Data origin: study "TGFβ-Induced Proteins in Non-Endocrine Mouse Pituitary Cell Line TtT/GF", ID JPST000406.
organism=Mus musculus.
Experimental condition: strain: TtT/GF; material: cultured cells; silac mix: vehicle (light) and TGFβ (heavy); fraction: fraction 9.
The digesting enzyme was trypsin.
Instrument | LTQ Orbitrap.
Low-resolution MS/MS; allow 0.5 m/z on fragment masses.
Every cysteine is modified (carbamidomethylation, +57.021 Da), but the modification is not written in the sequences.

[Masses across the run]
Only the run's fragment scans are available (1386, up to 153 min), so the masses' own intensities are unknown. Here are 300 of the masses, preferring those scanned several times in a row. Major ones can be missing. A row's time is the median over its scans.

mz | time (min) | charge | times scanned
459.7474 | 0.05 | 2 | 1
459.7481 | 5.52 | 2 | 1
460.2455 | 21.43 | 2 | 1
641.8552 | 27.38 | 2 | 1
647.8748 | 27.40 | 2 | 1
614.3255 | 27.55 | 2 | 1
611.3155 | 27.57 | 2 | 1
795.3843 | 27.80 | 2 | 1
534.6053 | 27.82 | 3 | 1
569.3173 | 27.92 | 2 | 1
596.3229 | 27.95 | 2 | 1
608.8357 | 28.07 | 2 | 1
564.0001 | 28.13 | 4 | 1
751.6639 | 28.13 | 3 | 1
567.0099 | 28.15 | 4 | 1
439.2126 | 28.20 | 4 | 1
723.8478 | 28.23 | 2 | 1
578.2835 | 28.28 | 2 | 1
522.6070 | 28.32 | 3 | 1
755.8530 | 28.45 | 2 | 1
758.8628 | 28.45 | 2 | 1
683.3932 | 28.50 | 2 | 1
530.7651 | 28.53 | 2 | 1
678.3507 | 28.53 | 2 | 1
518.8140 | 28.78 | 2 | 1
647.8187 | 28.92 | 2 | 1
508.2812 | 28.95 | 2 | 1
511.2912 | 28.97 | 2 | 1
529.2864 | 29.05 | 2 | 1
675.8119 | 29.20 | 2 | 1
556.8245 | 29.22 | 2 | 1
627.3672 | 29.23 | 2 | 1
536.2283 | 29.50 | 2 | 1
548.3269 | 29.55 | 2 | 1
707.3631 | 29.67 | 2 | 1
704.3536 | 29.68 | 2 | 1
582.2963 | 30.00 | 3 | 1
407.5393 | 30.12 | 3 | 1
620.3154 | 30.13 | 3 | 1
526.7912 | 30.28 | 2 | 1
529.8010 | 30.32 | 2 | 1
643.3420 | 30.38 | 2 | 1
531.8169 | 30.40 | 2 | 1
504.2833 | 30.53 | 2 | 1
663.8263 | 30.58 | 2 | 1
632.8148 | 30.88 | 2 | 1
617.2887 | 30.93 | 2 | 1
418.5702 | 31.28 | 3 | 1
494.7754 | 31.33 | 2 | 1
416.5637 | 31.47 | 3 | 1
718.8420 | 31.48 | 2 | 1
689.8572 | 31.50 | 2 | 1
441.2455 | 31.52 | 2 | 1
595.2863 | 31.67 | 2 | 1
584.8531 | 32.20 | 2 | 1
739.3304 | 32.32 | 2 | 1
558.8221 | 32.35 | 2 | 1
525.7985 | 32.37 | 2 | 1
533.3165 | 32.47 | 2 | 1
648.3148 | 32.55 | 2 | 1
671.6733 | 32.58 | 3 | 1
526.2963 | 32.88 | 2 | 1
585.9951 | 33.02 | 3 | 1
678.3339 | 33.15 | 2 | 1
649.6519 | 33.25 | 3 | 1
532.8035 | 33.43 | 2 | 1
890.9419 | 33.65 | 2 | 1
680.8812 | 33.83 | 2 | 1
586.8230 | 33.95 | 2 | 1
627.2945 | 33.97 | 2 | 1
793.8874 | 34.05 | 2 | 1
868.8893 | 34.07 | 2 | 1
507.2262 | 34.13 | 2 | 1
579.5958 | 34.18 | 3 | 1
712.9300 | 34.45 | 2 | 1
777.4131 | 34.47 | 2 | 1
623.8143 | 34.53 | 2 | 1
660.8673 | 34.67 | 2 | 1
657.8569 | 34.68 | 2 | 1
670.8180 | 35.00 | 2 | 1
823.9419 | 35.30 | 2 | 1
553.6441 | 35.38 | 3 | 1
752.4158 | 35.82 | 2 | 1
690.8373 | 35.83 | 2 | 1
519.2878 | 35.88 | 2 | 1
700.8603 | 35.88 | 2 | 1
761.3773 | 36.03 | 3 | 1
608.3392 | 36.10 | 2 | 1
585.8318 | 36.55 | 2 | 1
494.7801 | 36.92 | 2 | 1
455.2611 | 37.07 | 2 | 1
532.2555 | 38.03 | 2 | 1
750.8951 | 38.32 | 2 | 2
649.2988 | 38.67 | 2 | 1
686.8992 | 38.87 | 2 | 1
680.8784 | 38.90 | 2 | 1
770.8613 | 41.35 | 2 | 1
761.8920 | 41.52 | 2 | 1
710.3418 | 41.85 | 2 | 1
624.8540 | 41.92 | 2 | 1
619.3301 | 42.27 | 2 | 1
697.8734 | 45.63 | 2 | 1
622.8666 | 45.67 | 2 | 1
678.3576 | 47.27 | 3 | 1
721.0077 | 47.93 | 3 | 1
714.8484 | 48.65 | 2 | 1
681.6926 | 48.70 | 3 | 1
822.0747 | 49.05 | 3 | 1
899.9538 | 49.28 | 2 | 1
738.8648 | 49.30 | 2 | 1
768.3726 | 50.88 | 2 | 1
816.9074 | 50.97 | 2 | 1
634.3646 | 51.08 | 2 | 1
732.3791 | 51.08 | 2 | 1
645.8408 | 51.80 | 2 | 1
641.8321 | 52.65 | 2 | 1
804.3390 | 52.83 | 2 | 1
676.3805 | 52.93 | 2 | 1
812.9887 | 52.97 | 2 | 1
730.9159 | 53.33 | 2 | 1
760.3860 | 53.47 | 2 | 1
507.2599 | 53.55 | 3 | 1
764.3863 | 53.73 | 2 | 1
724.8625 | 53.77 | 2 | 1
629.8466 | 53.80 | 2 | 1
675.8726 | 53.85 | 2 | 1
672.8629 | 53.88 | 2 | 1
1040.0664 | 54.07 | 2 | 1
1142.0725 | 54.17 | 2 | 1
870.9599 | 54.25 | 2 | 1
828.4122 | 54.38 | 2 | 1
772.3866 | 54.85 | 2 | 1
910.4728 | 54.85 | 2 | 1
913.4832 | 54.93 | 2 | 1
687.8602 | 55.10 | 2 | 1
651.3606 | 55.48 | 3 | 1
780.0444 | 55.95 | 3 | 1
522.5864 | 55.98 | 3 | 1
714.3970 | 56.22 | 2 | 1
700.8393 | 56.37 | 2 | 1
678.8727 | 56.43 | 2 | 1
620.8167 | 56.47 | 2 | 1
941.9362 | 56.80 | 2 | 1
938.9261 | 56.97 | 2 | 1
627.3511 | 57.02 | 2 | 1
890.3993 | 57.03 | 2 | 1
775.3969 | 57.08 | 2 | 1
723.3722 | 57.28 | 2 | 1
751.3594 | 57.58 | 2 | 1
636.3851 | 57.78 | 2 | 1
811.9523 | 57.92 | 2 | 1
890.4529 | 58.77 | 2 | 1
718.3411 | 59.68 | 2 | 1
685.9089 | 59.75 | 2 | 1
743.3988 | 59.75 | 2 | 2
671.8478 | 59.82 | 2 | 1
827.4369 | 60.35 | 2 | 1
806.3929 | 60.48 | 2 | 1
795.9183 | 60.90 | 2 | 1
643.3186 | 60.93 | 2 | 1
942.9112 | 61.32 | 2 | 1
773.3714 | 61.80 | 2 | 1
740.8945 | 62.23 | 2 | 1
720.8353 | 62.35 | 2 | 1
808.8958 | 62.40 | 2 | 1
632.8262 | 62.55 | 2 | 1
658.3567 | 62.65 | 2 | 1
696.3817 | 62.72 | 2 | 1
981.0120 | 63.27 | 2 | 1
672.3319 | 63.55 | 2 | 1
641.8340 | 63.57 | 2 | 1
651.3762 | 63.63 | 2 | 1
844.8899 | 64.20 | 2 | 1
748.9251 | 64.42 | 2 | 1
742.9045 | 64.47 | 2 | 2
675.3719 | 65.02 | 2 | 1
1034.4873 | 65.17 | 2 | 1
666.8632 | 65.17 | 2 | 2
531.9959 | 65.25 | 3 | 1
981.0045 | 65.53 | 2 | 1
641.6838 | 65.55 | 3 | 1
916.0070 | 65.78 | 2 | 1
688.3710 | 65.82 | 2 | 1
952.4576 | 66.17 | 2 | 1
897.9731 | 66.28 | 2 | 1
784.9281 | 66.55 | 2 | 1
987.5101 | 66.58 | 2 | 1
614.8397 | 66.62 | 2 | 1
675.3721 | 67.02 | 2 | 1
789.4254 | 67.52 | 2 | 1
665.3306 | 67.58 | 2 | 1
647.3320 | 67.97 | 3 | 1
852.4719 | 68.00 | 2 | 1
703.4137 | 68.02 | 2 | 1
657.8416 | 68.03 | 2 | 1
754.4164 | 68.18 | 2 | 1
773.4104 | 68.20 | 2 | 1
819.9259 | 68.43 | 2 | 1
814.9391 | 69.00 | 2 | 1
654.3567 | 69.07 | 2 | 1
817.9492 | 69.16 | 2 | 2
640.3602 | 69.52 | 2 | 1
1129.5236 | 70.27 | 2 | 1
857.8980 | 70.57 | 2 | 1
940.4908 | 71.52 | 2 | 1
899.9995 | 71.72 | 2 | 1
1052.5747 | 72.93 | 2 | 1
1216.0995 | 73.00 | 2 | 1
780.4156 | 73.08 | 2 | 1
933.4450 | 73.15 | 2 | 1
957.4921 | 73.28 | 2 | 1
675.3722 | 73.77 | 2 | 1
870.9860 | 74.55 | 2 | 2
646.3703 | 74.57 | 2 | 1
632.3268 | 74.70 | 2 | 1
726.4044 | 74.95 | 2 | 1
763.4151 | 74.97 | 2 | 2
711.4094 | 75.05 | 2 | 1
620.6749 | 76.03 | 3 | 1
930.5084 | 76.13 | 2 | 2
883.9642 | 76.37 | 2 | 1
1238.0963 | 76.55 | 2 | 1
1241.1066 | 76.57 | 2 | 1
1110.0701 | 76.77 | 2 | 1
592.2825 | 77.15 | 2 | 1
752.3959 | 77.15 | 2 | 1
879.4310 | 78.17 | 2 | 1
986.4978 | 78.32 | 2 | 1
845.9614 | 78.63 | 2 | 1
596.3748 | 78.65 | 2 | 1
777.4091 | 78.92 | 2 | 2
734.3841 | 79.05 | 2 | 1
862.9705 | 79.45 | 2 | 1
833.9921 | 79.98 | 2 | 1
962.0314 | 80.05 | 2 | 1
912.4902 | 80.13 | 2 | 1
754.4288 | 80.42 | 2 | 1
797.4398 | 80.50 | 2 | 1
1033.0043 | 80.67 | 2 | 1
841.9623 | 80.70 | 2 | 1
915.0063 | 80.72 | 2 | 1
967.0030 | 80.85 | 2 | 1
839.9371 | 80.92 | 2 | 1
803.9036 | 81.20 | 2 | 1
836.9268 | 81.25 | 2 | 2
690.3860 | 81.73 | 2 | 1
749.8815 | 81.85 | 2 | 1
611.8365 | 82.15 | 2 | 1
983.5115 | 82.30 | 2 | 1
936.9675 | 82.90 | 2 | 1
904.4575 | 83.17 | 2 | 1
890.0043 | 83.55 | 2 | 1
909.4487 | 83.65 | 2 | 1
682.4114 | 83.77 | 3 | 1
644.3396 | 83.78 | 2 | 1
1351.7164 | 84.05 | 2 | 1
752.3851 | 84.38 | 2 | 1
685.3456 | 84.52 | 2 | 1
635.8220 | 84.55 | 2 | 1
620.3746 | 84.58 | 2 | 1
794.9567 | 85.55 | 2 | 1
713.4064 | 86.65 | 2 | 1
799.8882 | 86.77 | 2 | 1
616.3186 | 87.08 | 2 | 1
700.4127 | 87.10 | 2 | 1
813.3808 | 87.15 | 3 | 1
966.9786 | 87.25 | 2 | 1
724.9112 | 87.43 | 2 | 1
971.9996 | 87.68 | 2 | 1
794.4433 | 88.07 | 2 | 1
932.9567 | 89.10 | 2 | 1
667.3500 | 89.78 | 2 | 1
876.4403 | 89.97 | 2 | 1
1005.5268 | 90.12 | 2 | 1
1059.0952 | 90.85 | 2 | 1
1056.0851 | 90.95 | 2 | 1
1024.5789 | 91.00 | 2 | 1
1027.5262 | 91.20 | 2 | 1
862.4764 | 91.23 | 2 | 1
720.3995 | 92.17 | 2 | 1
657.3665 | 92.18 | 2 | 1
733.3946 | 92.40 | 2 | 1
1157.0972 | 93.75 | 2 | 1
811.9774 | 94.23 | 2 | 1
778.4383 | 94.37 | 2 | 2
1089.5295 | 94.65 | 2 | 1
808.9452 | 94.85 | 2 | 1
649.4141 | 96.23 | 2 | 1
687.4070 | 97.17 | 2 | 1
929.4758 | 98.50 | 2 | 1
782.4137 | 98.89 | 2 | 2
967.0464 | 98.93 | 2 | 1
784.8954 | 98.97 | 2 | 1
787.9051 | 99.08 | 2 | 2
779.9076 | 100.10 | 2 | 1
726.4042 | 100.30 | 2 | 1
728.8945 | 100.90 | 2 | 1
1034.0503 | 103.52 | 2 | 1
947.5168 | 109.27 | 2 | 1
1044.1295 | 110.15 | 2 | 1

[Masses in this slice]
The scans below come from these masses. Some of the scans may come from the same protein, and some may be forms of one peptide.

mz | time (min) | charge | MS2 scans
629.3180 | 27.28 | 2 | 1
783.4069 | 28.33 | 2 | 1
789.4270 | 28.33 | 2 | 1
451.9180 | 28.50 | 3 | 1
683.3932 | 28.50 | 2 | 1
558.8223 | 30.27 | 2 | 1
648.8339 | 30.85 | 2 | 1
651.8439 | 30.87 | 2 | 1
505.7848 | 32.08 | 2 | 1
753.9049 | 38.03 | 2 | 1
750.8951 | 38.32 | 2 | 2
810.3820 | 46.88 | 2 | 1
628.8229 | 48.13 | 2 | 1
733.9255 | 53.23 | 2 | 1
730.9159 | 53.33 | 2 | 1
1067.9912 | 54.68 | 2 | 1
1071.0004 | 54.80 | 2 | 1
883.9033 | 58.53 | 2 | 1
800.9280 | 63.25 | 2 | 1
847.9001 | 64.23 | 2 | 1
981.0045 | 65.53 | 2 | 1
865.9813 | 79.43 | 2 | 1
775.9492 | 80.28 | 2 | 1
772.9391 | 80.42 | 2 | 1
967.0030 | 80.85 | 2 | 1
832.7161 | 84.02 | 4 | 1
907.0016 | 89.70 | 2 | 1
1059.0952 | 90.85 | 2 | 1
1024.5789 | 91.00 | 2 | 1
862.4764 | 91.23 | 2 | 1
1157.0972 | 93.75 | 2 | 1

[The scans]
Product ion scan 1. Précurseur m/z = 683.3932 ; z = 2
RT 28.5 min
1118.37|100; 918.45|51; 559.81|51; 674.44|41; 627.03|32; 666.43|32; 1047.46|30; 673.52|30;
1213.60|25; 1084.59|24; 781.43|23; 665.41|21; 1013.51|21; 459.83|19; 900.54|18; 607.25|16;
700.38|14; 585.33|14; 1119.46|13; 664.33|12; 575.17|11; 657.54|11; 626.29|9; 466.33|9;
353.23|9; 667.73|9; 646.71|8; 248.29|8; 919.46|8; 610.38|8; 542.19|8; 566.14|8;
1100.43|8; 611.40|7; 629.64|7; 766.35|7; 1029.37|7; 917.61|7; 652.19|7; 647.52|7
Proposed peptides: {"LK[Label:13C(6)]AEHDSILAEK[Label:13C(6)]": "very strong, 99%"}
Protein: Threonine--tRNA ligase 1, cytoplasmic (Tars1, Q9D0R2)
Fragment matches:
- 1118.37: y10+
- 918.45: y8+
- 559.81: y10++
- 674.44: precursor-H2O++
- 627.03: y11++
- 666.43: y6+
- 1047.46: y9+
- 1213.60: b11+
- 1084.59: b10+
- 781.43: y7+
- 1013.51: b9+
- 459.83: y8++
- 900.54: b8+
- 607.25: b11++
- 700.38: b6+
- 585.33: b5+
- 1119.46: y10+ isotope
- 466.33: y4+
- 353.23: y3+
- 248.29: b2+
- 919.46: y8+ isotope
- 1100.43: y10-H2O+
- 1029.37: y9-H2O+

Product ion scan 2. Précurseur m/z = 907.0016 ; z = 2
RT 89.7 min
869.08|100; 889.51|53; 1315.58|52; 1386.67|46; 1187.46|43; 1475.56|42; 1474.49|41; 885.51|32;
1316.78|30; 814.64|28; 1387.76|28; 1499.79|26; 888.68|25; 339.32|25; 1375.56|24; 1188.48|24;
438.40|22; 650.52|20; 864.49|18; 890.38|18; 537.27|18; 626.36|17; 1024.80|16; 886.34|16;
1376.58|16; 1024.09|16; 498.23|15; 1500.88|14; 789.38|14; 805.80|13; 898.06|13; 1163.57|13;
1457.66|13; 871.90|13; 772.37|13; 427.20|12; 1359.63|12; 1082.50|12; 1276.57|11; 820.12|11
Proposed peptides: {"NAQLAQYNFILVVGEK[Label:13C(6)]": "very strong, 99%"}
Protein: Threonine--tRNA ligase 1, cytoplasmic (Tars1, Q9D0R2) (or a close relative)
Fragment matches:
- 1315.58: y11+
- 1386.67: y12+
- 1187.46: y10+
- 1475.56: b13+ isotope
- 1474.49: b13+
- 1316.78: y11+ isotope
- 814.64: y14++
- 1387.76: y12+ isotope
- 1499.79: y13+
- 339.32: y3+
- 1375.56: b12+
- 1188.48: y10+ isotope
- 438.40: y4+
- 650.52: y6+
- 537.27: y5+
- 626.36: b6+
- 1024.80: y9+
- 1376.58: b12+ isotope
- 498.23: b5+
- 1500.88: y13+ isotope
- 789.38: b7+
- 898.06: precursor-H2O++
- 1163.57: b10+
- 1457.66: b13-NH3+
- 772.37: b7-NH3+
- 427.20: b4+
- 1276.57: b11+

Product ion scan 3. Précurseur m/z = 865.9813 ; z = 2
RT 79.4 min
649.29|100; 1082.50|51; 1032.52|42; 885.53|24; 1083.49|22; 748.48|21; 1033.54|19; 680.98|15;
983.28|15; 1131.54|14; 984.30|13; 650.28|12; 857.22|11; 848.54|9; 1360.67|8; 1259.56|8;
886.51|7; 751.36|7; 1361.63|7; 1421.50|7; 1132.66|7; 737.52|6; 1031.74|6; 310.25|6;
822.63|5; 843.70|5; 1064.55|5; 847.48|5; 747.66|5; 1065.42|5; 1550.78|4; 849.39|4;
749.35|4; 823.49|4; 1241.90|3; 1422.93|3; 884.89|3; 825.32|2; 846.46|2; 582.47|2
Proposed peptides: {"ASVITQVFHVPLEER[Label:13C(6)]": "very strong, 99%"}
Protein: Vigilin (Hdlbp, Q8VDJ3)
Fragment matches:
- 649.29: y5+
- 1082.50: b10+
- 1032.52: y8+
- 885.53: y7+
- 1083.49: b10+ isotope
- 748.48: y6+
- 1033.54: y8+ isotope
- 680.98: y11++
- 983.28: b9+
- 1131.54: y9+
- 650.28: y5+ isotope
- 857.22: precursor-H2O++
- 1360.67: y11+
- 1259.56: y10+
- 886.51: y7+ isotope
- 1361.63: y11+ isotope
- 1132.66: y9+ isotope
- 737.52: y12++
- 310.25: y2+
- 1064.55: b10-H2O+
- 1550.78: b14+
- 749.35: y6+ isotope
- 846.46: b8+

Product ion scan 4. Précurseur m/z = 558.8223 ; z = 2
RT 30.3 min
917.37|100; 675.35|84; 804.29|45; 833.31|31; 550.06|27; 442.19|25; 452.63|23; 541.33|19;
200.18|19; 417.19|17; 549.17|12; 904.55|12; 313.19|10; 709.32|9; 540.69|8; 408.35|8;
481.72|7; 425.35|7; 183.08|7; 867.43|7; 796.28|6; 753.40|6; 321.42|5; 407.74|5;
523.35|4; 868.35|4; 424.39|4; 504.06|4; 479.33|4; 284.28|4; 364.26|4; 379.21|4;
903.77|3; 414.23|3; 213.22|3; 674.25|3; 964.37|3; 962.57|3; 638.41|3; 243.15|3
Proposed peptides: {"AQLEPVASPAK[Label:13C(6)]": "very strong, 99%"}
Protein: Plectin (Plec, Q9QXS1)
Fragment matches:
- 917.37: y9+
- 675.35: y7+
- 804.29: y8+
- 550.06: precursor-H2O++
- 442.19: b4+
- 200.18: b2+
- 313.19: b3+
- 709.32: b7+
- 408.35: y4+
- 425.35: b4-NH3+
- 183.08: b2-NH3+
- 796.28: b8+
- 321.42: y3+
- 523.35: y10++
- 479.33: y5+
- 414.23: a4+
- 964.37: b10+
- 638.41: b6+

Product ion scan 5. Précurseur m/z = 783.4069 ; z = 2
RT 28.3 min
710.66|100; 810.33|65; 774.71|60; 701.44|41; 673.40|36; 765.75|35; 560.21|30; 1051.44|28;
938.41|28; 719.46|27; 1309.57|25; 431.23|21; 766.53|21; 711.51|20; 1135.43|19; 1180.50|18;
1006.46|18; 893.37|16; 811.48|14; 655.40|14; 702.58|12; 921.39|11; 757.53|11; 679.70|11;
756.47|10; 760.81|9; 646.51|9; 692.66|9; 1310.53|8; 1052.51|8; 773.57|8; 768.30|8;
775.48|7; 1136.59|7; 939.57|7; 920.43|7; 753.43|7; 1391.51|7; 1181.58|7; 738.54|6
Proposed peptides: {"KQEELQHLEQQR": "very strong, 99%"}
Protein: Plectin (Plec, Q9QXS1)
Fragment matches:
- 810.33: y6+
- 774.71: precursor-H2O++
- 673.40: y5+
- 560.21: y4+
- 1051.44: y8+
- 938.41: y7+
- 719.46: y11++
- 1309.57: y10+
- 431.23: y3+
- 1135.43: b9+
- 1180.50: y9+
- 1006.46: b8+
- 893.37: b7+
- 811.48: y6+ isotope
- 655.40: y10++
- 921.39: y7-NH3+
- 1310.53: y10+ isotope
- 1052.51: y8+ isotope
- 1136.59: b9+ isotope
- 939.57: y7+ isotope
- 920.43: y7-H2O+
- 1391.51: b11+
- 1181.58: y9+ isotope

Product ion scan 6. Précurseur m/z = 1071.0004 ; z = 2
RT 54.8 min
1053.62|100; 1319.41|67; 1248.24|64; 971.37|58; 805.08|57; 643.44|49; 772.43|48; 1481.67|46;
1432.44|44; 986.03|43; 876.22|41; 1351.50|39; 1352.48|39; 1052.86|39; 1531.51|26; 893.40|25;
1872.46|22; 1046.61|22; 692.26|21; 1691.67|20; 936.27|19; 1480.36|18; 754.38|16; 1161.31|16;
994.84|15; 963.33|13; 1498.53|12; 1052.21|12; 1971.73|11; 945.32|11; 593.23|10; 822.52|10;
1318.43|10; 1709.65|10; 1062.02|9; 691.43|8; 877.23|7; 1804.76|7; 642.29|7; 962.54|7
Proposed peptides: {"QAHLCVLASNCDEPMYVK[Label:13C(6)]": "very strong, 99%"}
Protein: Small ribosomal subunit protein eS12 (Rps12, P63323)
Fragment matches:
- 1319.41: y11+
- 1248.24: y10+
- 971.37: y16++
- 643.44: y5+
- 772.43: y6+
- 1432.44: y12+
- 876.22: b8-NH3+
- 1351.50: b12-H2O+
- 1352.48: b12-H2O+ isotope
- 1531.51: y13+
- 893.40: b8+
- 1872.46: b16-NH3+
- 692.26: b6-NH3+
- 1691.67: y14+
- 1480.36: b13-H2O+
- 754.38: y6-H2O+
- 1161.31: y9+
- 994.84: b17++
- 963.33: b9-NH3+
- 1498.53: b13+
- 1971.73: b17-NH3+
- 945.32: b16++
- 593.23: b5-NH3+
- 822.52: b7+
- 1709.65: b15-NH3+
- 1062.02: precursor-H2O++
- 691.43: b6-H2O+
- 877.23: b8-NH3+ isotope
- 1804.76: y15+

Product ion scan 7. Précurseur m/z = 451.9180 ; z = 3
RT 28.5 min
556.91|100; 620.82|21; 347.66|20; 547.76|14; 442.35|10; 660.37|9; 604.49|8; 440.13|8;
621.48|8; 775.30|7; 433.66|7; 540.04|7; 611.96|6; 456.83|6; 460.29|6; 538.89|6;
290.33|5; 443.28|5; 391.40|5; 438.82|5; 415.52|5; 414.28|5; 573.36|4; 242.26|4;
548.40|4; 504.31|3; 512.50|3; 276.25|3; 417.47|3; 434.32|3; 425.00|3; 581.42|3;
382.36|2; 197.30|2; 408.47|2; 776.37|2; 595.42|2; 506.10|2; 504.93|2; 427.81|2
Proposed peptides: {"LKAEHDSILAEK": "very strong, 99%"}
Protein: Threonine--tRNA ligase 1, cytoplasmic (Tars1, Q9D0R2)
Fragment matches:
- 556.91: y10++
- 620.82: y11++
- 347.66: b6++
- 547.76: y10-H2O++
- 442.35: b4+
- 660.37: y6+
- 604.49: b11++
- 775.30: y7+
- 540.04: b10++
- 456.83: y8++
- 460.29: y4+
- 391.40: b7++
- 573.36: y5+
- 242.26: b2+
- 504.31: b9++
- 276.25: y2+
- 776.37: y7+ isotope

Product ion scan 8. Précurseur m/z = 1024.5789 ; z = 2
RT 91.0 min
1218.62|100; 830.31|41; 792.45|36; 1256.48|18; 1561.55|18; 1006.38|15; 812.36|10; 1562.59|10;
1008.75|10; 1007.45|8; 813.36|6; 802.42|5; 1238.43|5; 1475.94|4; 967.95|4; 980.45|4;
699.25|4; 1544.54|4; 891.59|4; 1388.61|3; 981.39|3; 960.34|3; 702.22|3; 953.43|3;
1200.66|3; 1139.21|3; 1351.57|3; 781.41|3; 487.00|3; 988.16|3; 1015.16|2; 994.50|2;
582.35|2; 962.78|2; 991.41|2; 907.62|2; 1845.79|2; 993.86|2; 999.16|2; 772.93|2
Proposed peptides: {"IAQFLSGIPETVPLSTVNR[Label:13C(6)]": "strong, 90%"}
Protein: 3-ketoacyl-CoA thiolase A, peroxisomal (Acaa1a, Q921H8) (or a close relative)
Fragment matches:
- 1218.62: y11+
- 830.31: b8+
- 792.45: y7+
- 1256.48: b12+
- 812.36: b8-H2O+
- 802.42: a8+
- 1238.43: b12-H2O+
- 1475.94: y14+
- 967.95: y18++
- 699.25: b7-H2O+
- 891.59: y8+
- 1388.61: y13+
- 1200.66: y11-H2O+
- 582.35: y5+

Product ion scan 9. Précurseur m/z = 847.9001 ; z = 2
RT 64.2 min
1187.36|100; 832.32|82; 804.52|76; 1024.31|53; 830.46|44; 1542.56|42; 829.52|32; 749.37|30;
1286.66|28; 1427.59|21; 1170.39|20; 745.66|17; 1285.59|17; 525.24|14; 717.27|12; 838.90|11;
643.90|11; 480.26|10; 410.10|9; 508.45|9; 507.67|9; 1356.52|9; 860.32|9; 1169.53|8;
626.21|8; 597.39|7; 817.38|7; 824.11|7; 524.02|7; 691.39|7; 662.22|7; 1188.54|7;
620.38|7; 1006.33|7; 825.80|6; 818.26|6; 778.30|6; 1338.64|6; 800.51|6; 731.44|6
Proposed peptides: {"GFGFVYFQSHDAADK[Label:13C(6)]": "very strong, 99%"}
Protein: Heterogeneous nuclear ribonucleoprotein A0 (Hnrnpa0, Q9CX86)
Fragment matches:
- 1187.36: y10+
- 1024.31: y9+
- 1542.56: b14+
- 749.37: y7+
- 1286.66: y11+
- 1427.59: b13+
- 1170.39: b10+
- 745.66: y13++
- 1285.59: b11+
- 525.24: y5+
- 717.27: y12++
- 838.90: precursor-H2O++
- 643.90: y11++
- 480.26: a5+
- 410.10: y4+
- 1356.52: b12+
- 860.32: y8-NH3+
- 1169.53: y10-H2O+
- 662.22: y6+
- 1188.54: y10+ isotope
- 1006.33: y9-H2O+
- 1338.64: b12-H2O+
- 800.51: b7-H2O+
- 731.44: y7-H2O+

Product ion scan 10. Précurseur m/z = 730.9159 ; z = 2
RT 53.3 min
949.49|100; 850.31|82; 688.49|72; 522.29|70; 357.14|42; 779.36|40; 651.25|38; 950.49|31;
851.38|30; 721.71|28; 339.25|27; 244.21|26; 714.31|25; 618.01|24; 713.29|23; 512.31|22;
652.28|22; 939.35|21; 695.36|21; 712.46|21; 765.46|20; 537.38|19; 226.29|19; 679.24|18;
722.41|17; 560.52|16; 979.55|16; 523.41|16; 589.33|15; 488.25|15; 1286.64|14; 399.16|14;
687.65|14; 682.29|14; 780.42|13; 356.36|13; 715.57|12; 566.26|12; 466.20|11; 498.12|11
Proposed peptides: {"ILDAVVAQEPLHR": "very strong, 99%"}
Protein: 116 kDa U5 small nuclear ribonucleoprotein component (Eftud2, O08810)
Fragment matches:
- 949.49: y8+
- 850.31: y7+
- 522.29: y4+
- 779.36: y6+
- 651.25: y5+
- 950.49: y8+ isotope
- 851.38: y7+ isotope
- 721.71: precursor-H2O++
- 618.01: y11++
- 512.31: b5+
- 939.35: b9+
- 560.52: y10++
- 523.41: y4+ isotope
- 1286.64: b12+
- 682.29: b7+
- 780.42: y6+ isotope

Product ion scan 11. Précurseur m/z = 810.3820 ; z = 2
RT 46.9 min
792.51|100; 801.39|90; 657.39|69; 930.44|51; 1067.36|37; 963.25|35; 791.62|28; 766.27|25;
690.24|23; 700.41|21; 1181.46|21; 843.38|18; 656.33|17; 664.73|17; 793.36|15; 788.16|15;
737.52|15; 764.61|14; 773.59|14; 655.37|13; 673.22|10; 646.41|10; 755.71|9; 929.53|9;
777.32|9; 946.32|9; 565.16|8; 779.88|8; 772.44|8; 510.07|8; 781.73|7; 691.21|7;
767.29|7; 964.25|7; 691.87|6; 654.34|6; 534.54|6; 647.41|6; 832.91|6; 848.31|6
Proposed peptides: {"GYAFNHSADFETVR[Label:13C(6)]": "very strong, 99%"}
Protein: Actin-related protein 2 (Actr2, P61161)
Fragment matches:
- 801.39: precursor-H2O++
- 657.39: y5+
- 930.44: y8+
- 1067.36: y9+
- 963.25: b9+
- 690.24: b6+
- 700.41: y12++
- 1181.46: y10+
- 843.38: y7+
- 664.73: y11++
- 673.22: b6-NH3+
- 777.32: b7+
- 946.32: b9-NH3+
- 772.44: y6+
- 781.73: y13++
- 691.21: b6+ isotope
- 964.25: b9+ isotope
- 848.31: b8+

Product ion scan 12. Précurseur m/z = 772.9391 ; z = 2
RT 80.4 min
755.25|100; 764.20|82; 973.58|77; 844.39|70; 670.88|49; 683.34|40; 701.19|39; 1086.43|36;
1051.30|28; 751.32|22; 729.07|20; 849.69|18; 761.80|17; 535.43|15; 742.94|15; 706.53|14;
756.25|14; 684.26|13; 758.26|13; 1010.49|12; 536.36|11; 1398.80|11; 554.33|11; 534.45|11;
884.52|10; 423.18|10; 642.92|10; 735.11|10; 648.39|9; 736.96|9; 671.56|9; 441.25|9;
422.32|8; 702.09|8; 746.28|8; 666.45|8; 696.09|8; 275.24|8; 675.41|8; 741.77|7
Proposed peptides: {"SVGNTIEPVILFQK": "very strong, 99%"}
Protein: Microtubule-associated protein 1B (Map1b, P14873)
Fragment matches:
- 764.20: precursor-H2O++
- 973.58: y8+
- 844.39: y7+
- 670.88: y12-H2O++
- 683.34: b7-H2O+
- 701.19: b7+
- 1086.43: y9+
- 535.43: y4+
- 1010.49: b10+
- 1398.80: b13+
- 554.33: b6-H2O+
- 423.18: y7++
- 648.39: y5+
- 441.25: b5-H2O+
- 422.32: y3+
- 702.09: b7+ isotope
- 275.24: y2+

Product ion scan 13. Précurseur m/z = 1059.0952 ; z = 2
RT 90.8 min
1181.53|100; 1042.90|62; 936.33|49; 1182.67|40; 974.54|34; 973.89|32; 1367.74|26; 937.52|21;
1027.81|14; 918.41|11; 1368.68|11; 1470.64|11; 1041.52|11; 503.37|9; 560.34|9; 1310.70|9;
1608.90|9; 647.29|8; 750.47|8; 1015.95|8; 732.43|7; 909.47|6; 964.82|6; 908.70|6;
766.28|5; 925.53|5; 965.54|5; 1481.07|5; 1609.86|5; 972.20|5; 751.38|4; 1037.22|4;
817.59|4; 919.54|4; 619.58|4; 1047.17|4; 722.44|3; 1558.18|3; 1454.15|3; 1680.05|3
Proposed peptides: {"GLPGIAGALGEPGPLGISGPPGAR[Label:13C(6)]": "very strong, 99%"}
Protein: Collagen alpha-2(I) chain (Col1a2, Q01149)
Fragment matches:
- 1181.53: y13+
- 936.33: b11+
- 1182.67: y13+ isotope
- 973.89: y22++
- 1367.74: y15+
- 937.52: b11+ isotope
- 1027.81: y11+
- 918.41: b11-H2O+
- 1368.68: y15+ isotope
- 1470.64: b17+
- 503.37: y5+
- 560.34: y6+
- 1310.70: y14+
- 1608.90: y18+
- 647.29: y7+
- 750.47: b9+
- 732.43: b9-H2O+
- 908.70: a11+
- 925.53: y21++
- 1481.07: y16+
- 1609.86: y18+ isotope
- 751.38: b9+ isotope
- 817.59: y9+
- 919.54: b11-H2O+ isotope
- 619.58: b8-H2O+
- 722.44: a9+
- 1680.05: y19+

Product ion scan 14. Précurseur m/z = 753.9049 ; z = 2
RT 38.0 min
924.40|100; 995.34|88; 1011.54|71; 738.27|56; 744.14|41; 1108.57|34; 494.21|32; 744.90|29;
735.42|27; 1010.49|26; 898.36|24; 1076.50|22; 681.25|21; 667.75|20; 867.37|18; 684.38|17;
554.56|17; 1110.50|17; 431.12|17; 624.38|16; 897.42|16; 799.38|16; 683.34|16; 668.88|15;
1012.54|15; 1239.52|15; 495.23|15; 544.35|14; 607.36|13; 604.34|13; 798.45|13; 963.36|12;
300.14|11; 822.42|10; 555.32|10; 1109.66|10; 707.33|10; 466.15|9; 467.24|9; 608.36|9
Proposed peptides: {"VAEVLAGEGHLYSR[Label:13C(6)]": "very strong, 99%"}
Protein: Fatty acid synthase (Fasn, P19096)
Fragment matches:
- 924.40: y8+
- 995.34: y9+
- 738.27: y6+
- 1108.57: y10+
- 494.21: b5-H2O+
- 1076.50: b11+
- 681.25: y5+
- 867.37: y7+
- 431.12: y3+
- 1239.52: b12+
- 544.35: y4+
- 604.34: y11++
- 963.36: b10+
- 300.14: b3+
- 1109.66: y10+ isotope

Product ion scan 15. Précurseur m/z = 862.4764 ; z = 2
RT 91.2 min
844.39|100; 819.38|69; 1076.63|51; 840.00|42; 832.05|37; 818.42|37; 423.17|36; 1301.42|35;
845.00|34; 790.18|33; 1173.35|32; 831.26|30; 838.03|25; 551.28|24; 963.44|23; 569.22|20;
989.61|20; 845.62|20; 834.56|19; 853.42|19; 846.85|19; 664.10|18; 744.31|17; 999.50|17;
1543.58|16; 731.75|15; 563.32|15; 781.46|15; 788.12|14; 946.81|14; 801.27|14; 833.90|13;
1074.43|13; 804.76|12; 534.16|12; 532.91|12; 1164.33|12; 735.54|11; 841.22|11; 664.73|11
Proposed peptides: {"GVTYNIIVEALQNQR[Label:13C(6)]": "very strong, 98%"}
Protein: Fibronectin (Fn1, P11276)
Fragment matches:
- 1076.63: y9+
- 423.17: y3+
- 1301.42: b12+
- 1173.35: b11+
- 551.28: y4+
- 963.44: y8+
- 989.61: b9+
- 853.42: precursor-H2O++
- 664.10: y5+
- 744.31: b7-NH3+
- 1543.58: b14+
- 833.90: y14++
- 534.16: y4-NH3+
- 735.54: y6+

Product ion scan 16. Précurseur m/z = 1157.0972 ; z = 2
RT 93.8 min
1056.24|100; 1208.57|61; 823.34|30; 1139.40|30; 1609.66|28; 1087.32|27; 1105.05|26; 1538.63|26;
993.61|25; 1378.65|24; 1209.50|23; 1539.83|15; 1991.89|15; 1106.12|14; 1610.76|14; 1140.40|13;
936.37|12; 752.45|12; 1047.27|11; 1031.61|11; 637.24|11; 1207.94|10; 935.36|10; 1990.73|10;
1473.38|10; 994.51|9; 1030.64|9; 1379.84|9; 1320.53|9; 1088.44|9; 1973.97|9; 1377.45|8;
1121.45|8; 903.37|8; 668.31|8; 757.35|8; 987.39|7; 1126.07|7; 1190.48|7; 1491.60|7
Proposed peptides: {"TTPYQIACGISQGLADNTVVAK[Label:13C(6)]": "very strong, 99%"}
Protein: Threonine--tRNA ligase 1, cytoplasmic (Tars1, Q9D0R2)
Fragment matches:
- 1056.24: y20++
- 1208.57: y12+
- 823.34: y8+
- 1609.66: y16+
- 1087.32: b10-H2O+
- 1538.63: y15+
- 993.61: y10+
- 1378.65: y14+
- 1209.50: y12+ isotope
- 1991.89: b19+ isotope
- 1610.76: y16+ isotope
- 936.37: y9+
- 752.45: y7+
- 637.24: y6+
- 935.36: b8+
- 1990.73: b19+
- 994.51: y10+ isotope
- 1379.84: y14+ isotope
- 1320.53: b12+
- 1377.45: b13+
- 1121.45: y11+
- 757.35: b7-H2O+
- 1190.48: y12-H2O+

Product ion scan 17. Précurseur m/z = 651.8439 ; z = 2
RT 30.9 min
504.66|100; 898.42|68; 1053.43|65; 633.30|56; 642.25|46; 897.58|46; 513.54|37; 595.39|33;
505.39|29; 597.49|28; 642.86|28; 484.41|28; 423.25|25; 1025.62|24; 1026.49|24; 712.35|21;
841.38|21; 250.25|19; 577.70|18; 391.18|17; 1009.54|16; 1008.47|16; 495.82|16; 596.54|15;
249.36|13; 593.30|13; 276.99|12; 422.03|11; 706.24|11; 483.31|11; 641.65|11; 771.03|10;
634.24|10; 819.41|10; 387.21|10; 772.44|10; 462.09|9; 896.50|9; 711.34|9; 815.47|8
Proposed peptides: {"IYQGEDLPHPK[Label:13C(6)]": "very strong, 99%"}
Protein: Atlastin-3 (Atl3, Q91YH5)
Fragment matches:
- 898.42: y8+
- 1053.43: b9+
- 513.54: y9++
- 595.39: y10++
- 642.86: precursor-H2O++
- 1026.49: y9+
- 712.35: y6+
- 841.38: y7+
- 250.25: y2+
- 1008.47: y9-H2O+
- 276.99: b2+
- 706.24: b6+
- 819.41: b7+
- 387.21: y3+ or b3-H2O+
- 462.09: b4+

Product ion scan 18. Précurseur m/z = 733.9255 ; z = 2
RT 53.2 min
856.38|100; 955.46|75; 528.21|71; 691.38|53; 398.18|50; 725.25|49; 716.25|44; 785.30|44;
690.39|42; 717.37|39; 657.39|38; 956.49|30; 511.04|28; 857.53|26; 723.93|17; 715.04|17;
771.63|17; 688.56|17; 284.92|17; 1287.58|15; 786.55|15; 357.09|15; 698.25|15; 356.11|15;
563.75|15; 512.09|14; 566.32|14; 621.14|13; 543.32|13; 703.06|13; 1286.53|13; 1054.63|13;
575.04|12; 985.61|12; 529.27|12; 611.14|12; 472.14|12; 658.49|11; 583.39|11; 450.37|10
Compared with scan 10, this peptide measures about 6.02 Da heavier. Shared peaks include scan 10's b12+. Moved by the same mass: that scan's y4+ to 528.21, y5+ to 657.39, y6+ to 785.30, y7+ to 856.38, y8+ to 955.46.
Proposed peptides: {"ILDAVVAQEPLHR[Label:13C(6)]": "very strong, 99%"}
Protein: 116 kDa U5 small nuclear ribonucleoprotein component (Eftud2, O08810)
Fragment matches:
- 856.38: y7+
- 955.46: y8+
- 528.21: y4+
- 725.25: precursor-H2O++
- 785.30: y6+
- 657.39: y5+
- 956.49: y8+ isotope
- 857.53: y7+ isotope
- 563.75: y10++
- 1286.53: b12+
- 1054.63: y9+
- 529.27: y4+ isotope
- 658.49: y5+ isotope

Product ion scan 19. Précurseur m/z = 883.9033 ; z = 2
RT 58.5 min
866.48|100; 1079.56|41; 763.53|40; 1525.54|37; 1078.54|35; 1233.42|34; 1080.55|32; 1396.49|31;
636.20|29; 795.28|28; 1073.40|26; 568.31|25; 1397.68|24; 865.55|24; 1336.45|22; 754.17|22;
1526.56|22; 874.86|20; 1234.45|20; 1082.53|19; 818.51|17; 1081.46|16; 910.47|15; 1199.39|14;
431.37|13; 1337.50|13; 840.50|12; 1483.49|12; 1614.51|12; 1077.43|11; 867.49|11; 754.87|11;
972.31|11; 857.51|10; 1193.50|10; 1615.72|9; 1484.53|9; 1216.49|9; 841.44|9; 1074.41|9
Proposed peptides: {"IQEYCYDNIHFMK[Label:13C(6)]": "very strong, 99%"}
Protein: eIF5-mimic protein 2 (Bzw1, Q9CQC6)
Fragment matches:
- 763.53: y11++
- 1525.54: y11+
- 1233.42: y9+
- 1396.49: y10+
- 795.28: y6+
- 1073.40: y8+
- 568.31: y4+
- 1397.68: y10+ isotope
- 1336.45: b10+
- 754.17: y11-H2O++
- 1526.56: y11+ isotope
- 874.86: precursor-H2O++
- 1234.45: y9+ isotope
- 910.47: y7+
- 1199.39: b9+
- 1337.50: b10+ isotope
- 1483.49: b11+
- 1614.51: b12+
- 972.31: b7+
- 1484.53: b11+ isotope
- 1216.49: y9-NH3+
- 1074.41: y8+ isotope

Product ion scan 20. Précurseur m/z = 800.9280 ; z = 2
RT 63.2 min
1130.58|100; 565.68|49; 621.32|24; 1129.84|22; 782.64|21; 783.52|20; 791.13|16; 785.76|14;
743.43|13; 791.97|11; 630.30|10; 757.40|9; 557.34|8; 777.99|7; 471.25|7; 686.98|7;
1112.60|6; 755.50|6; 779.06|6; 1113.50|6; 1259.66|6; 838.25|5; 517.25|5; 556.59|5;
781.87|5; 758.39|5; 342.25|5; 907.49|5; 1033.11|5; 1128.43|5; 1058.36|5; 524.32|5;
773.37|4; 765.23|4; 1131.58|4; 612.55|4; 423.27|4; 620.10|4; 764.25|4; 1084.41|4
Proposed peptides: {"DLLEPGCSVLLNHK[Label:13C(6)]": "very strong, 99%"}
Protein: 26S proteasome regulatory subunit 4 (Psmc1, P62192)
Fragment matches:
- 1130.58: y10+
- 565.68: y10++
- 621.32: y11-H2O++
- 743.43: y13++
- 630.30: y5+
- 757.40: a7+
- 471.25: b4+
- 686.98: y12++
- 1112.60: y10-H2O+
- 1259.66: y11+
- 342.25: b3+
- 1131.58: y10+ isotope
- 1084.41: b10+

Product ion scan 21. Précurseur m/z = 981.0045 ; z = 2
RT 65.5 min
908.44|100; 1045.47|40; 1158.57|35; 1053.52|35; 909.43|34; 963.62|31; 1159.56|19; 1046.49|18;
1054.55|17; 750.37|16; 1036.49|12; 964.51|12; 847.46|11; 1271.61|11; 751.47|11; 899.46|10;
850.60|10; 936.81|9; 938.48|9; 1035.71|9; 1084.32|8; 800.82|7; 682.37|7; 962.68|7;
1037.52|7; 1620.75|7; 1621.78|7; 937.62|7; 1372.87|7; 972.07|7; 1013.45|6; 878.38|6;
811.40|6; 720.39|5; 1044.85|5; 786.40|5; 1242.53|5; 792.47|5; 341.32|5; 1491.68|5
Proposed peptides: {"FNVNNTILHPEIVECR[Label:13C(6)]": "very strong, 99%"}
Protein: Xaa-Pro dipeptidase (Pepd, Q11136)
Fragment matches:
- 908.44: y7+
- 1045.47: y8+
- 1158.57: y9+
- 1053.52: b9+
- 909.43: y7+ isotope
- 1159.56: y9+ isotope
- 1046.49: y8+ isotope
- 1054.55: b9+ isotope
- 1036.49: b9-NH3+
- 1271.61: y10+
- 899.46: b8-NH3+
- 850.60: y14++
- 800.82: y13++
- 682.37: y5+
- 1037.52: b9-NH3+ isotope
- 1620.75: b14+
- 1621.78: b14+ isotope
- 1372.87: y11+
- 972.07: precursor-H2O++
- 811.40: y6+
- 786.40: b7-NH3+
- 341.32: y2+
- 1491.68: b13+

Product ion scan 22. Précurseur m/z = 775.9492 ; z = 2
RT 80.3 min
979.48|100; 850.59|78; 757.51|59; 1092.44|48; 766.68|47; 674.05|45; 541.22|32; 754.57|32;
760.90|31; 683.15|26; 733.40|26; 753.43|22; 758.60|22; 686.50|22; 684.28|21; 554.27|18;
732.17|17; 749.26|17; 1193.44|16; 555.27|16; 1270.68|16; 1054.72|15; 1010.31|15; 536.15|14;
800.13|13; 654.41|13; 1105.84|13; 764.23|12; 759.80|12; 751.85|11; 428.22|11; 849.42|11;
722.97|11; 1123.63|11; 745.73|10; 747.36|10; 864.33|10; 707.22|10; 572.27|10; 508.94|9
Against scan 12, this peptide measures about 6.02 Da heavier. Recurring here: scan 12's b10+. Shifted by that mass: scan 12's y3+ to 428.22, y4+ to 541.22, y5+ to 654.41, y7+ to 850.59, y8+ to 979.48.
Proposed peptides: {"SVGNTIEPVILFQK[Label:13C(6)]": "very strong, 99%"}
Protein: Microtubule-associated protein 1B (Map1b, P14873)
Fragment matches:
- 979.48: y8+
- 850.59: y7+
- 1092.44: y9+
- 766.68: precursor-H2O++
- 541.22: y4+
- 683.15: b7-H2O+ or y12++
- 753.43: y6+
- 554.27: b6-H2O+
- 1193.44: y10+
- 1270.68: b12+
- 1010.31: b10+
- 654.41: y5+
- 428.22: y3+
- 1123.63: b11+
- 572.27: b6+

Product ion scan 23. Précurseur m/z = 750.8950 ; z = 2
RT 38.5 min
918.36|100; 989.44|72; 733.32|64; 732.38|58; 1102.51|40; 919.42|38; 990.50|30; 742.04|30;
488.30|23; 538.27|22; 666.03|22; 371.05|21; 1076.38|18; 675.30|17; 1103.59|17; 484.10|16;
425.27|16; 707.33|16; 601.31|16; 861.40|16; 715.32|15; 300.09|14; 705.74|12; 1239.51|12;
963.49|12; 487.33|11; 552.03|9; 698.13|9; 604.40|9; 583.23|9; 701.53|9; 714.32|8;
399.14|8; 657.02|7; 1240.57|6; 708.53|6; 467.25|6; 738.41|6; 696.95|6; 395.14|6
Relative to scan 14, this peptide measures about 6.02 Da lighter. Shared peaks include scan 14's b3+, b10+ and b12+. Shifted by that mass: that scan's y3+ to 425.27, y4+ to 538.27, y5+ to 675.30, y6+ to 732.38, y7+ to 861.40.
Proposed peptides: {"VAEVLAGEGHLYSR": "very strong, 99%"}
Protein: Fatty acid synthase (Fasn, P19096)
Fragment matches:
- 918.36: y8+
- 989.44: y9+
- 732.38: y6+
- 1102.51: y10+
- 919.42: y8+ isotope
- 990.50: y9+ isotope
- 742.04: precursor-H2O++
- 538.27: y4+
- 666.03: y12++
- 675.30: y5+
- 1103.59: y10+ isotope
- 425.27: y3+
- 601.31: y11++
- 861.40: y7+
- 715.32: y6-NH3+
- 300.09: b3+
- 1239.51: b12+
- 963.49: b10+
- 552.03: y10++
- 583.23: b6+
- 701.53: y13++
- 714.32: y6-H2O+
- 399.14: b4+
- 657.02: y12-H2O++
- 1240.57: b12+ isotope

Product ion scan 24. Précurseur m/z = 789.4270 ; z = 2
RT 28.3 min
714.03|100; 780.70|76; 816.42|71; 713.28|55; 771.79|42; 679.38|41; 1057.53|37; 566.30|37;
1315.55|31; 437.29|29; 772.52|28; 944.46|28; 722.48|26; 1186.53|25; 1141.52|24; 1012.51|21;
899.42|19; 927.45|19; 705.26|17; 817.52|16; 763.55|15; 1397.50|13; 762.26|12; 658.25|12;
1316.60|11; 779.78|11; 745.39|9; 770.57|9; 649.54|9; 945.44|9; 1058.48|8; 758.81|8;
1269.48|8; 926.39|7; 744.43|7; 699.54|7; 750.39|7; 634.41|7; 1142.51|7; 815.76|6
Proposed peptides: {"K[Label:13C(6)]QEELQHLEQQR[Label:13C(6)]": "very strong, 99%"}
Protein: Plectin (Plec, Q9QXS1)
Fragment matches:
- 780.70: precursor-H2O++
- 816.42: y6+
- 713.28: y11-H2O++
- 679.38: y5+
- 1057.53: y8+
- 566.30: y4+
- 1315.55: y10+
- 437.29: y3+
- 944.46: y7+
- 722.48: y11++
- 1186.53: y9+
- 1141.52: b9+
- 1012.51: b8+
- 899.42: b7+
- 927.45: y7-NH3+
- 817.52: y6+ isotope
- 762.26: b6+
- 658.25: y10++
- 1316.60: y10+ isotope
- 745.39: b6-NH3+
- 945.44: y7+ isotope
- 1058.48: y8+ isotope
- 1269.48: b10+
- 926.39: y7-H2O+
- 744.43: b6-H2O+
- 699.54: b11++
- 634.41: b5+
- 1142.51: b9+ isotope

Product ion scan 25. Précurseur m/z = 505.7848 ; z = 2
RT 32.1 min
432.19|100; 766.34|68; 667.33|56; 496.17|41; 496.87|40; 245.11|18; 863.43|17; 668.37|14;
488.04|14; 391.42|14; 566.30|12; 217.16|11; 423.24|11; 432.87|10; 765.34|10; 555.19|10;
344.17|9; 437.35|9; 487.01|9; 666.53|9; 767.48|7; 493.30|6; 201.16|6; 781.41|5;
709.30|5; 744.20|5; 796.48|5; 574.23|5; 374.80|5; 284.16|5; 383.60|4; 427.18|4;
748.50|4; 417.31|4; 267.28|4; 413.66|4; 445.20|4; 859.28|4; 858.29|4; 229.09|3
Proposed peptides: {"FPVTEAVNK[Label:13C(6)]": "very strong, 99%"}
Protein: Plectin (Plec, Q9QXS1)
Fragment matches:
- 432.19: y8++
- 766.34: y7+
- 667.33: y6+
- 496.87: precursor-H2O++
- 245.11: b2+
- 863.43: y8+
- 668.37: y6+ isotope
- 566.30: y5+
- 217.16: a2+
- 423.24: y8-H2O++
- 344.17: b3+
- 437.35: y4+
- 767.48: y7+ isotope
- 574.23: b5+
- 427.18: b4-H2O+
- 748.50: y7-H2O+
- 417.31: a4+
- 267.28: y2+
- 445.20: b4+
- 858.29: b8+

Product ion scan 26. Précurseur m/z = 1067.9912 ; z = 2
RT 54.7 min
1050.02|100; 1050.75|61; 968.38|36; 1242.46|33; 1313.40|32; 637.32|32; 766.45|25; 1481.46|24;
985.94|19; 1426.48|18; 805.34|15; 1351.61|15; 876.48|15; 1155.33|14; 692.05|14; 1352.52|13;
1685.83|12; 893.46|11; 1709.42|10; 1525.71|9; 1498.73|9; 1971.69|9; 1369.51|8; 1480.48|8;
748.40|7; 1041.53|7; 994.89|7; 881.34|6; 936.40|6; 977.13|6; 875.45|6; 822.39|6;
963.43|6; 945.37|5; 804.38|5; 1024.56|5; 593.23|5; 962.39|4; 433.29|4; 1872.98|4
Compared with scan 6, this peptide measures about 6.02 Da lighter. Shared peaks include that scan's b7+, b8+, b13+ and b16++. Moved by the same mass: scan 6's y5+ to 637.32, y6+ to 766.45, y9+ to 1155.33, y10+ to 1242.46, y11+ to 1313.40.
Proposed peptides: {"QAHLCVLASNCDEPMYVK": "very strong, 99%"}
Protein: Small ribosomal subunit protein eS12 (Rps12, P63323)
Fragment matches:
- 968.38: y16++
- 1242.46: y10+
- 1313.40: y11+
- 637.32: y5+
- 766.45: y6+
- 1481.46: b13-NH3+
- 985.94: b17-H2O++
- 1426.48: y12+
- 805.34: b7-NH3+
- 1351.61: b12-H2O+
- 876.48: b8-NH3+
- 1155.33: y9+
- 692.05: b6-NH3+
- 1685.83: y14+
- 893.46: b8+
- 1525.71: y13+
- 1498.73: b13+
- 1971.69: b17-NH3+
- 1369.51: b12+
- 1480.48: b13-H2O+
- 748.40: y6-H2O+
- 1041.53: y8+
- 881.34: y7+
- 936.40: b16-H2O++
- 875.45: b8-H2O+
- 822.39: b7+
- 963.43: b9-NH3+
- 945.37: b16++
- 804.38: b7-H2O+
- 1024.56: y8-NH3+
- 593.23: b5-NH3+
- 962.39: b9-H2O+
- 433.29: b4-NH3+
- 1872.98: b16-NH3+

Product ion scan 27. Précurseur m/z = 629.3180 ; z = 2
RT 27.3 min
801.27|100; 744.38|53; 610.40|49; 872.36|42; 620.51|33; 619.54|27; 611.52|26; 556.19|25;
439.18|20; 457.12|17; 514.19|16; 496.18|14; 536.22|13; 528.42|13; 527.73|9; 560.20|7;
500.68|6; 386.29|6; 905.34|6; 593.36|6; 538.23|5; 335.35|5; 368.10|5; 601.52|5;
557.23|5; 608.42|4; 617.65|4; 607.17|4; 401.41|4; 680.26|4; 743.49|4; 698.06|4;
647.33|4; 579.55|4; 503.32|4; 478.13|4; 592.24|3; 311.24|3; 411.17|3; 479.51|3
Proposed peptides: {"GEAGAAGPSGPAGPR[Label:13C(6)]": "very strong, 99%"}
Protein: Collagen alpha-2(I) chain (Col1a2, Q01149)
Fragment matches:
- 801.27: y9+
- 744.38: y8+
- 872.36: y10+
- 620.51: precursor-H2O++
- 439.18: b6-H2O+
- 457.12: b6+
- 514.19: b7+
- 496.18: b7-H2O+
- 536.22: y13++
- 560.20: y6+
- 386.29: b5+
- 905.34: b12-H2O+
- 593.36: b8-H2O+
- 335.35: y3+
- 368.10: b5-H2O+
- 401.41: y9++
- 680.26: b9-H2O+
- 647.33: y7+
- 503.32: y5+

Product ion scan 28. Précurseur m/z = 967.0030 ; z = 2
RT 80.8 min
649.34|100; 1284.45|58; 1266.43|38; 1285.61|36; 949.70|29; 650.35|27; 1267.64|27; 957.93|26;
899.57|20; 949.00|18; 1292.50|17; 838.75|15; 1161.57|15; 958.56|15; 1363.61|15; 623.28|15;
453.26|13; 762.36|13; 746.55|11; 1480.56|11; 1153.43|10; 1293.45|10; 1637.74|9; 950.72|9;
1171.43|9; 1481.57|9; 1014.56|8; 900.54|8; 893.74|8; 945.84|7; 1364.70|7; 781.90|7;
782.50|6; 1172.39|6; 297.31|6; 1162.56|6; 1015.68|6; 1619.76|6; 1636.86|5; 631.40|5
Proposed peptides: {"EQLAQAMFDHIPVGVGSK[Label:13C(6)]": "very strong, 99%"}
Protein: RNA-splicing ligase RtcB homolog (Rtcb, Q99LF4)
Fragment matches:
- 649.34: y7+
- 1284.45: b11+
- 1266.43: b11-H2O+
- 1285.61: b11+ isotope
- 650.35: y7+ isotope
- 957.93: precursor-H2O++
- 899.57: y9+
- 1292.50: y12+
- 1161.57: y11+
- 1363.61: y13+
- 623.28: b6-H2O+
- 453.26: y5+
- 762.36: y8+
- 746.55: y14++
- 1480.56: b13+
- 1153.43: b10-H2O+
- 1293.45: y12+ isotope
- 1171.43: b10+
- 1481.57: b13+ isotope
- 1014.56: y10+
- 900.54: y9+ isotope
- 1364.70: y13+ isotope
- 781.90: y15++
- 1172.39: b10+ isotope
- 1162.56: y11+ isotope
- 1015.68: y10+ isotope
- 1619.76: b15-NH3+
- 1636.86: b15+
- 631.40: y7-H2O+

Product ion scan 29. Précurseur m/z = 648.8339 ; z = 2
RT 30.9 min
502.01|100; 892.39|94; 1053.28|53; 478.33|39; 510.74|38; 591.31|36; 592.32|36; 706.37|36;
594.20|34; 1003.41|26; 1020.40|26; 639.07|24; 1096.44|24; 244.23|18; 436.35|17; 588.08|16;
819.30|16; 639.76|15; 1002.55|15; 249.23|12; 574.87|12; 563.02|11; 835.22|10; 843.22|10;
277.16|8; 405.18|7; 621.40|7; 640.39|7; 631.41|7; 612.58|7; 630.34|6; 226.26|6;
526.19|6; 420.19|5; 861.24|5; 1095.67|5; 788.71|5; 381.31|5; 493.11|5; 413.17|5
Against scan 17, the neutral mass is about 6.02 Da lighter. Recurring here: that scan's b2+, b7+ and b9+. Shifted by that mass: scan 17's y2+ to 244.23, y6+ to 706.37, y7+ to 835.22, y8+ to 892.39, y9+ to 1020.40.
Proposed peptides: {"IYQGEDLPHPK": "very strong, 99%"}
Protein: Atlastin-3 (Atl3, Q91YH5)
Fragment matches:
- 892.39: y8+
- 1053.28: b9+
- 478.33: y4+
- 510.74: y9++
- 591.31: y5+
- 706.37: y6+
- 1003.41: y9-NH3+
- 1020.40: y9+
- 244.23: y2+
- 819.30: b7+
- 639.76: precursor-H2O++
- 1002.55: y9-H2O+
- 249.23: a2+
- 835.22: y7+
- 277.16: b2+
- 405.18: b3+
- 226.26: y2-H2O+
- 381.31: y3+

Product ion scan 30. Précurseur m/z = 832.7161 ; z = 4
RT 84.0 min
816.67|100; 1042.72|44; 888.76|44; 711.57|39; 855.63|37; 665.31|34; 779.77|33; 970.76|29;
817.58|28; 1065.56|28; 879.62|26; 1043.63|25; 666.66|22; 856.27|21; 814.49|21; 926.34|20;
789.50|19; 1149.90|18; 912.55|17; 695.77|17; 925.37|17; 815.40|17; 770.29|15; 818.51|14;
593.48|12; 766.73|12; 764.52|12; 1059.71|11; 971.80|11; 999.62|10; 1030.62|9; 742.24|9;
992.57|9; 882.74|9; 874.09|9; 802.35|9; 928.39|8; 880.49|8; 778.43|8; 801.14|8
Proposed peptides: {"K[Label:13C(6)]TDELPQLVTLPHPNLHGPEILDVPSTVQK[Label:13C(6)]": "strong, 90%"}
Protein: Fibronectin (Fn1, P11276)
Fragment matches:
- 1042.72: y19++
- 888.76: b24+++
- 855.63: b23+++
- 665.31: y6+
- 779.77: b21+++
- 970.76: b17++
- 1065.56: y29+++
- 879.62: y8+
- 666.66: y12++ or b18+++
- 1149.90: y21++
- 593.48: b5+
- 764.52: y7+
- 1030.62: b9+
- 992.57: y9+
- 880.49: y8+ isotope

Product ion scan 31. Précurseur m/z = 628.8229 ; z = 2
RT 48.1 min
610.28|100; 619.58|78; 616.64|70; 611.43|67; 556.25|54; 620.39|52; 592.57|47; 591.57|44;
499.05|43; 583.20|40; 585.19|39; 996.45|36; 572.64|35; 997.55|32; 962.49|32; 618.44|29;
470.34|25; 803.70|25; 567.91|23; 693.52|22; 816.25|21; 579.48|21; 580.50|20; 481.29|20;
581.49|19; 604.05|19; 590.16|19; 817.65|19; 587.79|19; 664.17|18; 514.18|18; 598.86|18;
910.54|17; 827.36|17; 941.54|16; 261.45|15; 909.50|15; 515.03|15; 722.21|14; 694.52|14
Proposed peptides: {"IFSSEHDIFR[Label:13C(6)]": "very strong, 99%"}
Protein: Long-chain specific acyl-CoA dehydrogenase, mitochondrial (Acadl, P51174)
Fragment matches:
- 619.58: precursor-H2O++
- 556.25: y4+
- 499.05: y8++
- 996.45: y8+
- 572.64: y9++
- 693.52: y5+
- 816.25: b7+
- 909.50: y7+

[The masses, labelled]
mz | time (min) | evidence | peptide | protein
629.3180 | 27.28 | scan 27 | GEAGAAGPSGPAGPR[Label:13C(6)] | Col1a2
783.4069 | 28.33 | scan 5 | KQEELQHLEQQR | Plec
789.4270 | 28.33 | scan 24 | K[Label:13C(6)]QEELQHLEQQR[Label:13C(6)] | Plec
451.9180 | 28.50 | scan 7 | LKAEHDSILAEK | Tars1
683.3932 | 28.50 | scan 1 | LK[Label:13C(6)]AEHDSILAEK[Label:13C(6)] | Tars1
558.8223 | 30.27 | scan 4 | AQLEPVASPAK[Label:13C(6)] | Plec
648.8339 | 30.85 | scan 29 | IYQGEDLPHPK | Atl3
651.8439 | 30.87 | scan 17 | IYQGEDLPHPK[Label:13C(6)] | Atl3
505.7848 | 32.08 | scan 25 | FPVTEAVNK[Label:13C(6)] | Plec
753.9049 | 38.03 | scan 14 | VAEVLAGEGHLYSR[Label:13C(6)] | Fasn
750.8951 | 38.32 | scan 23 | VAEVLAGEGHLYSR | Fasn
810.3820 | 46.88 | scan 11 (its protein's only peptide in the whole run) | GYAFNHSADFETVR[Label:13C(6)] | Actr2 (rests on one peptide)
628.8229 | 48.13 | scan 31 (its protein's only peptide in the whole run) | IFSSEHDIFR[Label:13C(6)] | Acadl (rests on one peptide)
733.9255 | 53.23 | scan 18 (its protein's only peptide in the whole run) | ILDAVVAQEPLHR[Label:13C(6)] | Eftud2 (rests on one peptide)
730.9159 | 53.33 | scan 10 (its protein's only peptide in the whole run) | ILDAVVAQEPLHR | Eftud2 (rests on one peptide)
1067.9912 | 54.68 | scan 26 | QAHLCVLASNCDEPMYVK | Rps12
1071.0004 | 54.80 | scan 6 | QAHLCVLASNCDEPMYVK[Label:13C(6)] | Rps12
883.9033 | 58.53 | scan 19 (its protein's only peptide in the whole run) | IQEYCYDNIHFMK[Label:13C(6)] | Bzw1 (rests on one peptide)
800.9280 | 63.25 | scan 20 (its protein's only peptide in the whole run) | DLLEPGCSVLLNHK[Label:13C(6)] | Psmc1 (rests on one peptide)
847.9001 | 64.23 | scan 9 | GFGFVYFQSHDAADK[Label:13C(6)] | Hnrnpa0
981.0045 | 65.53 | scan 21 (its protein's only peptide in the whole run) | FNVNNTILHPEIVECR[Label:13C(6)] | Pepd (rests on one peptide)
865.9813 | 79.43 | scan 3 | ASVITQVFHVPLEER[Label:13C(6)] | Hdlbp
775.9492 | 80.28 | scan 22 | SVGNTIEPVILFQK[Label:13C(6)] | Map1b
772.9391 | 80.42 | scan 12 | SVGNTIEPVILFQK | Map1b
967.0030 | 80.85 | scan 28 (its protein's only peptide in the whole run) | EQLAQAMFDHIPVGVGSK[Label:13C(6)] | Rtcb (rests on one peptide)
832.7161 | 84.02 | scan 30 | K[Label:13C(6)]TDELPQLVTLPHPNLHGPEILDVPSTVQK[Label:13C(6)] | Fn1
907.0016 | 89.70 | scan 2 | NAQLAQYNFILVVGEK[Label:13C(6)] | Tars1 (or a close relative)
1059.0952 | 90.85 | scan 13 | GLPGIAGALGEPGPLGISGPPGAR[Label:13C(6)] | Col1a2
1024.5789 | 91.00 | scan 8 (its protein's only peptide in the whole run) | IAQFLSGIPETVPLSTVNR[Label:13C(6)] | Acaa1a (or a close relative) (rests on one peptide)
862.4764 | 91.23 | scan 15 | GVTYNIIVEALQNQR[Label:13C(6)] | Fn1
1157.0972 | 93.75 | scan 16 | TTPYQIACGISQGLADNTVVAK[Label:13C(6)] | Tars1

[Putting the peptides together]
- Scans 1, 2, 7 and 16: 3 peptides of Threonine--tRNA ligase 1, cytoplasmic (Tars1, Q9D0R2). These scans cover residues 63-74, 99-120 and 663-678 of its 722 residues. 1 of the peptides could also come from a close relative.
- Scans 4, 5, 24 and 25: 3 peptides of Plectin (Plec, Q9QXS1). These scans cover residues 1436-1446, 2714-2725 and 4474-4482 of its 4691 residues.
- Scans 13 and 27: 2 peptides of Collagen alpha-2(I) chain (Col1a2, Q01149). These scans cover residues 700-714 and 889-912 of its 1372 residues.
- Scans 15 and 30: 2 peptides of Fibronectin (Fn1, P11276). These scans cover residues 2080-2109 and 2255-2269 of its 2477 residues.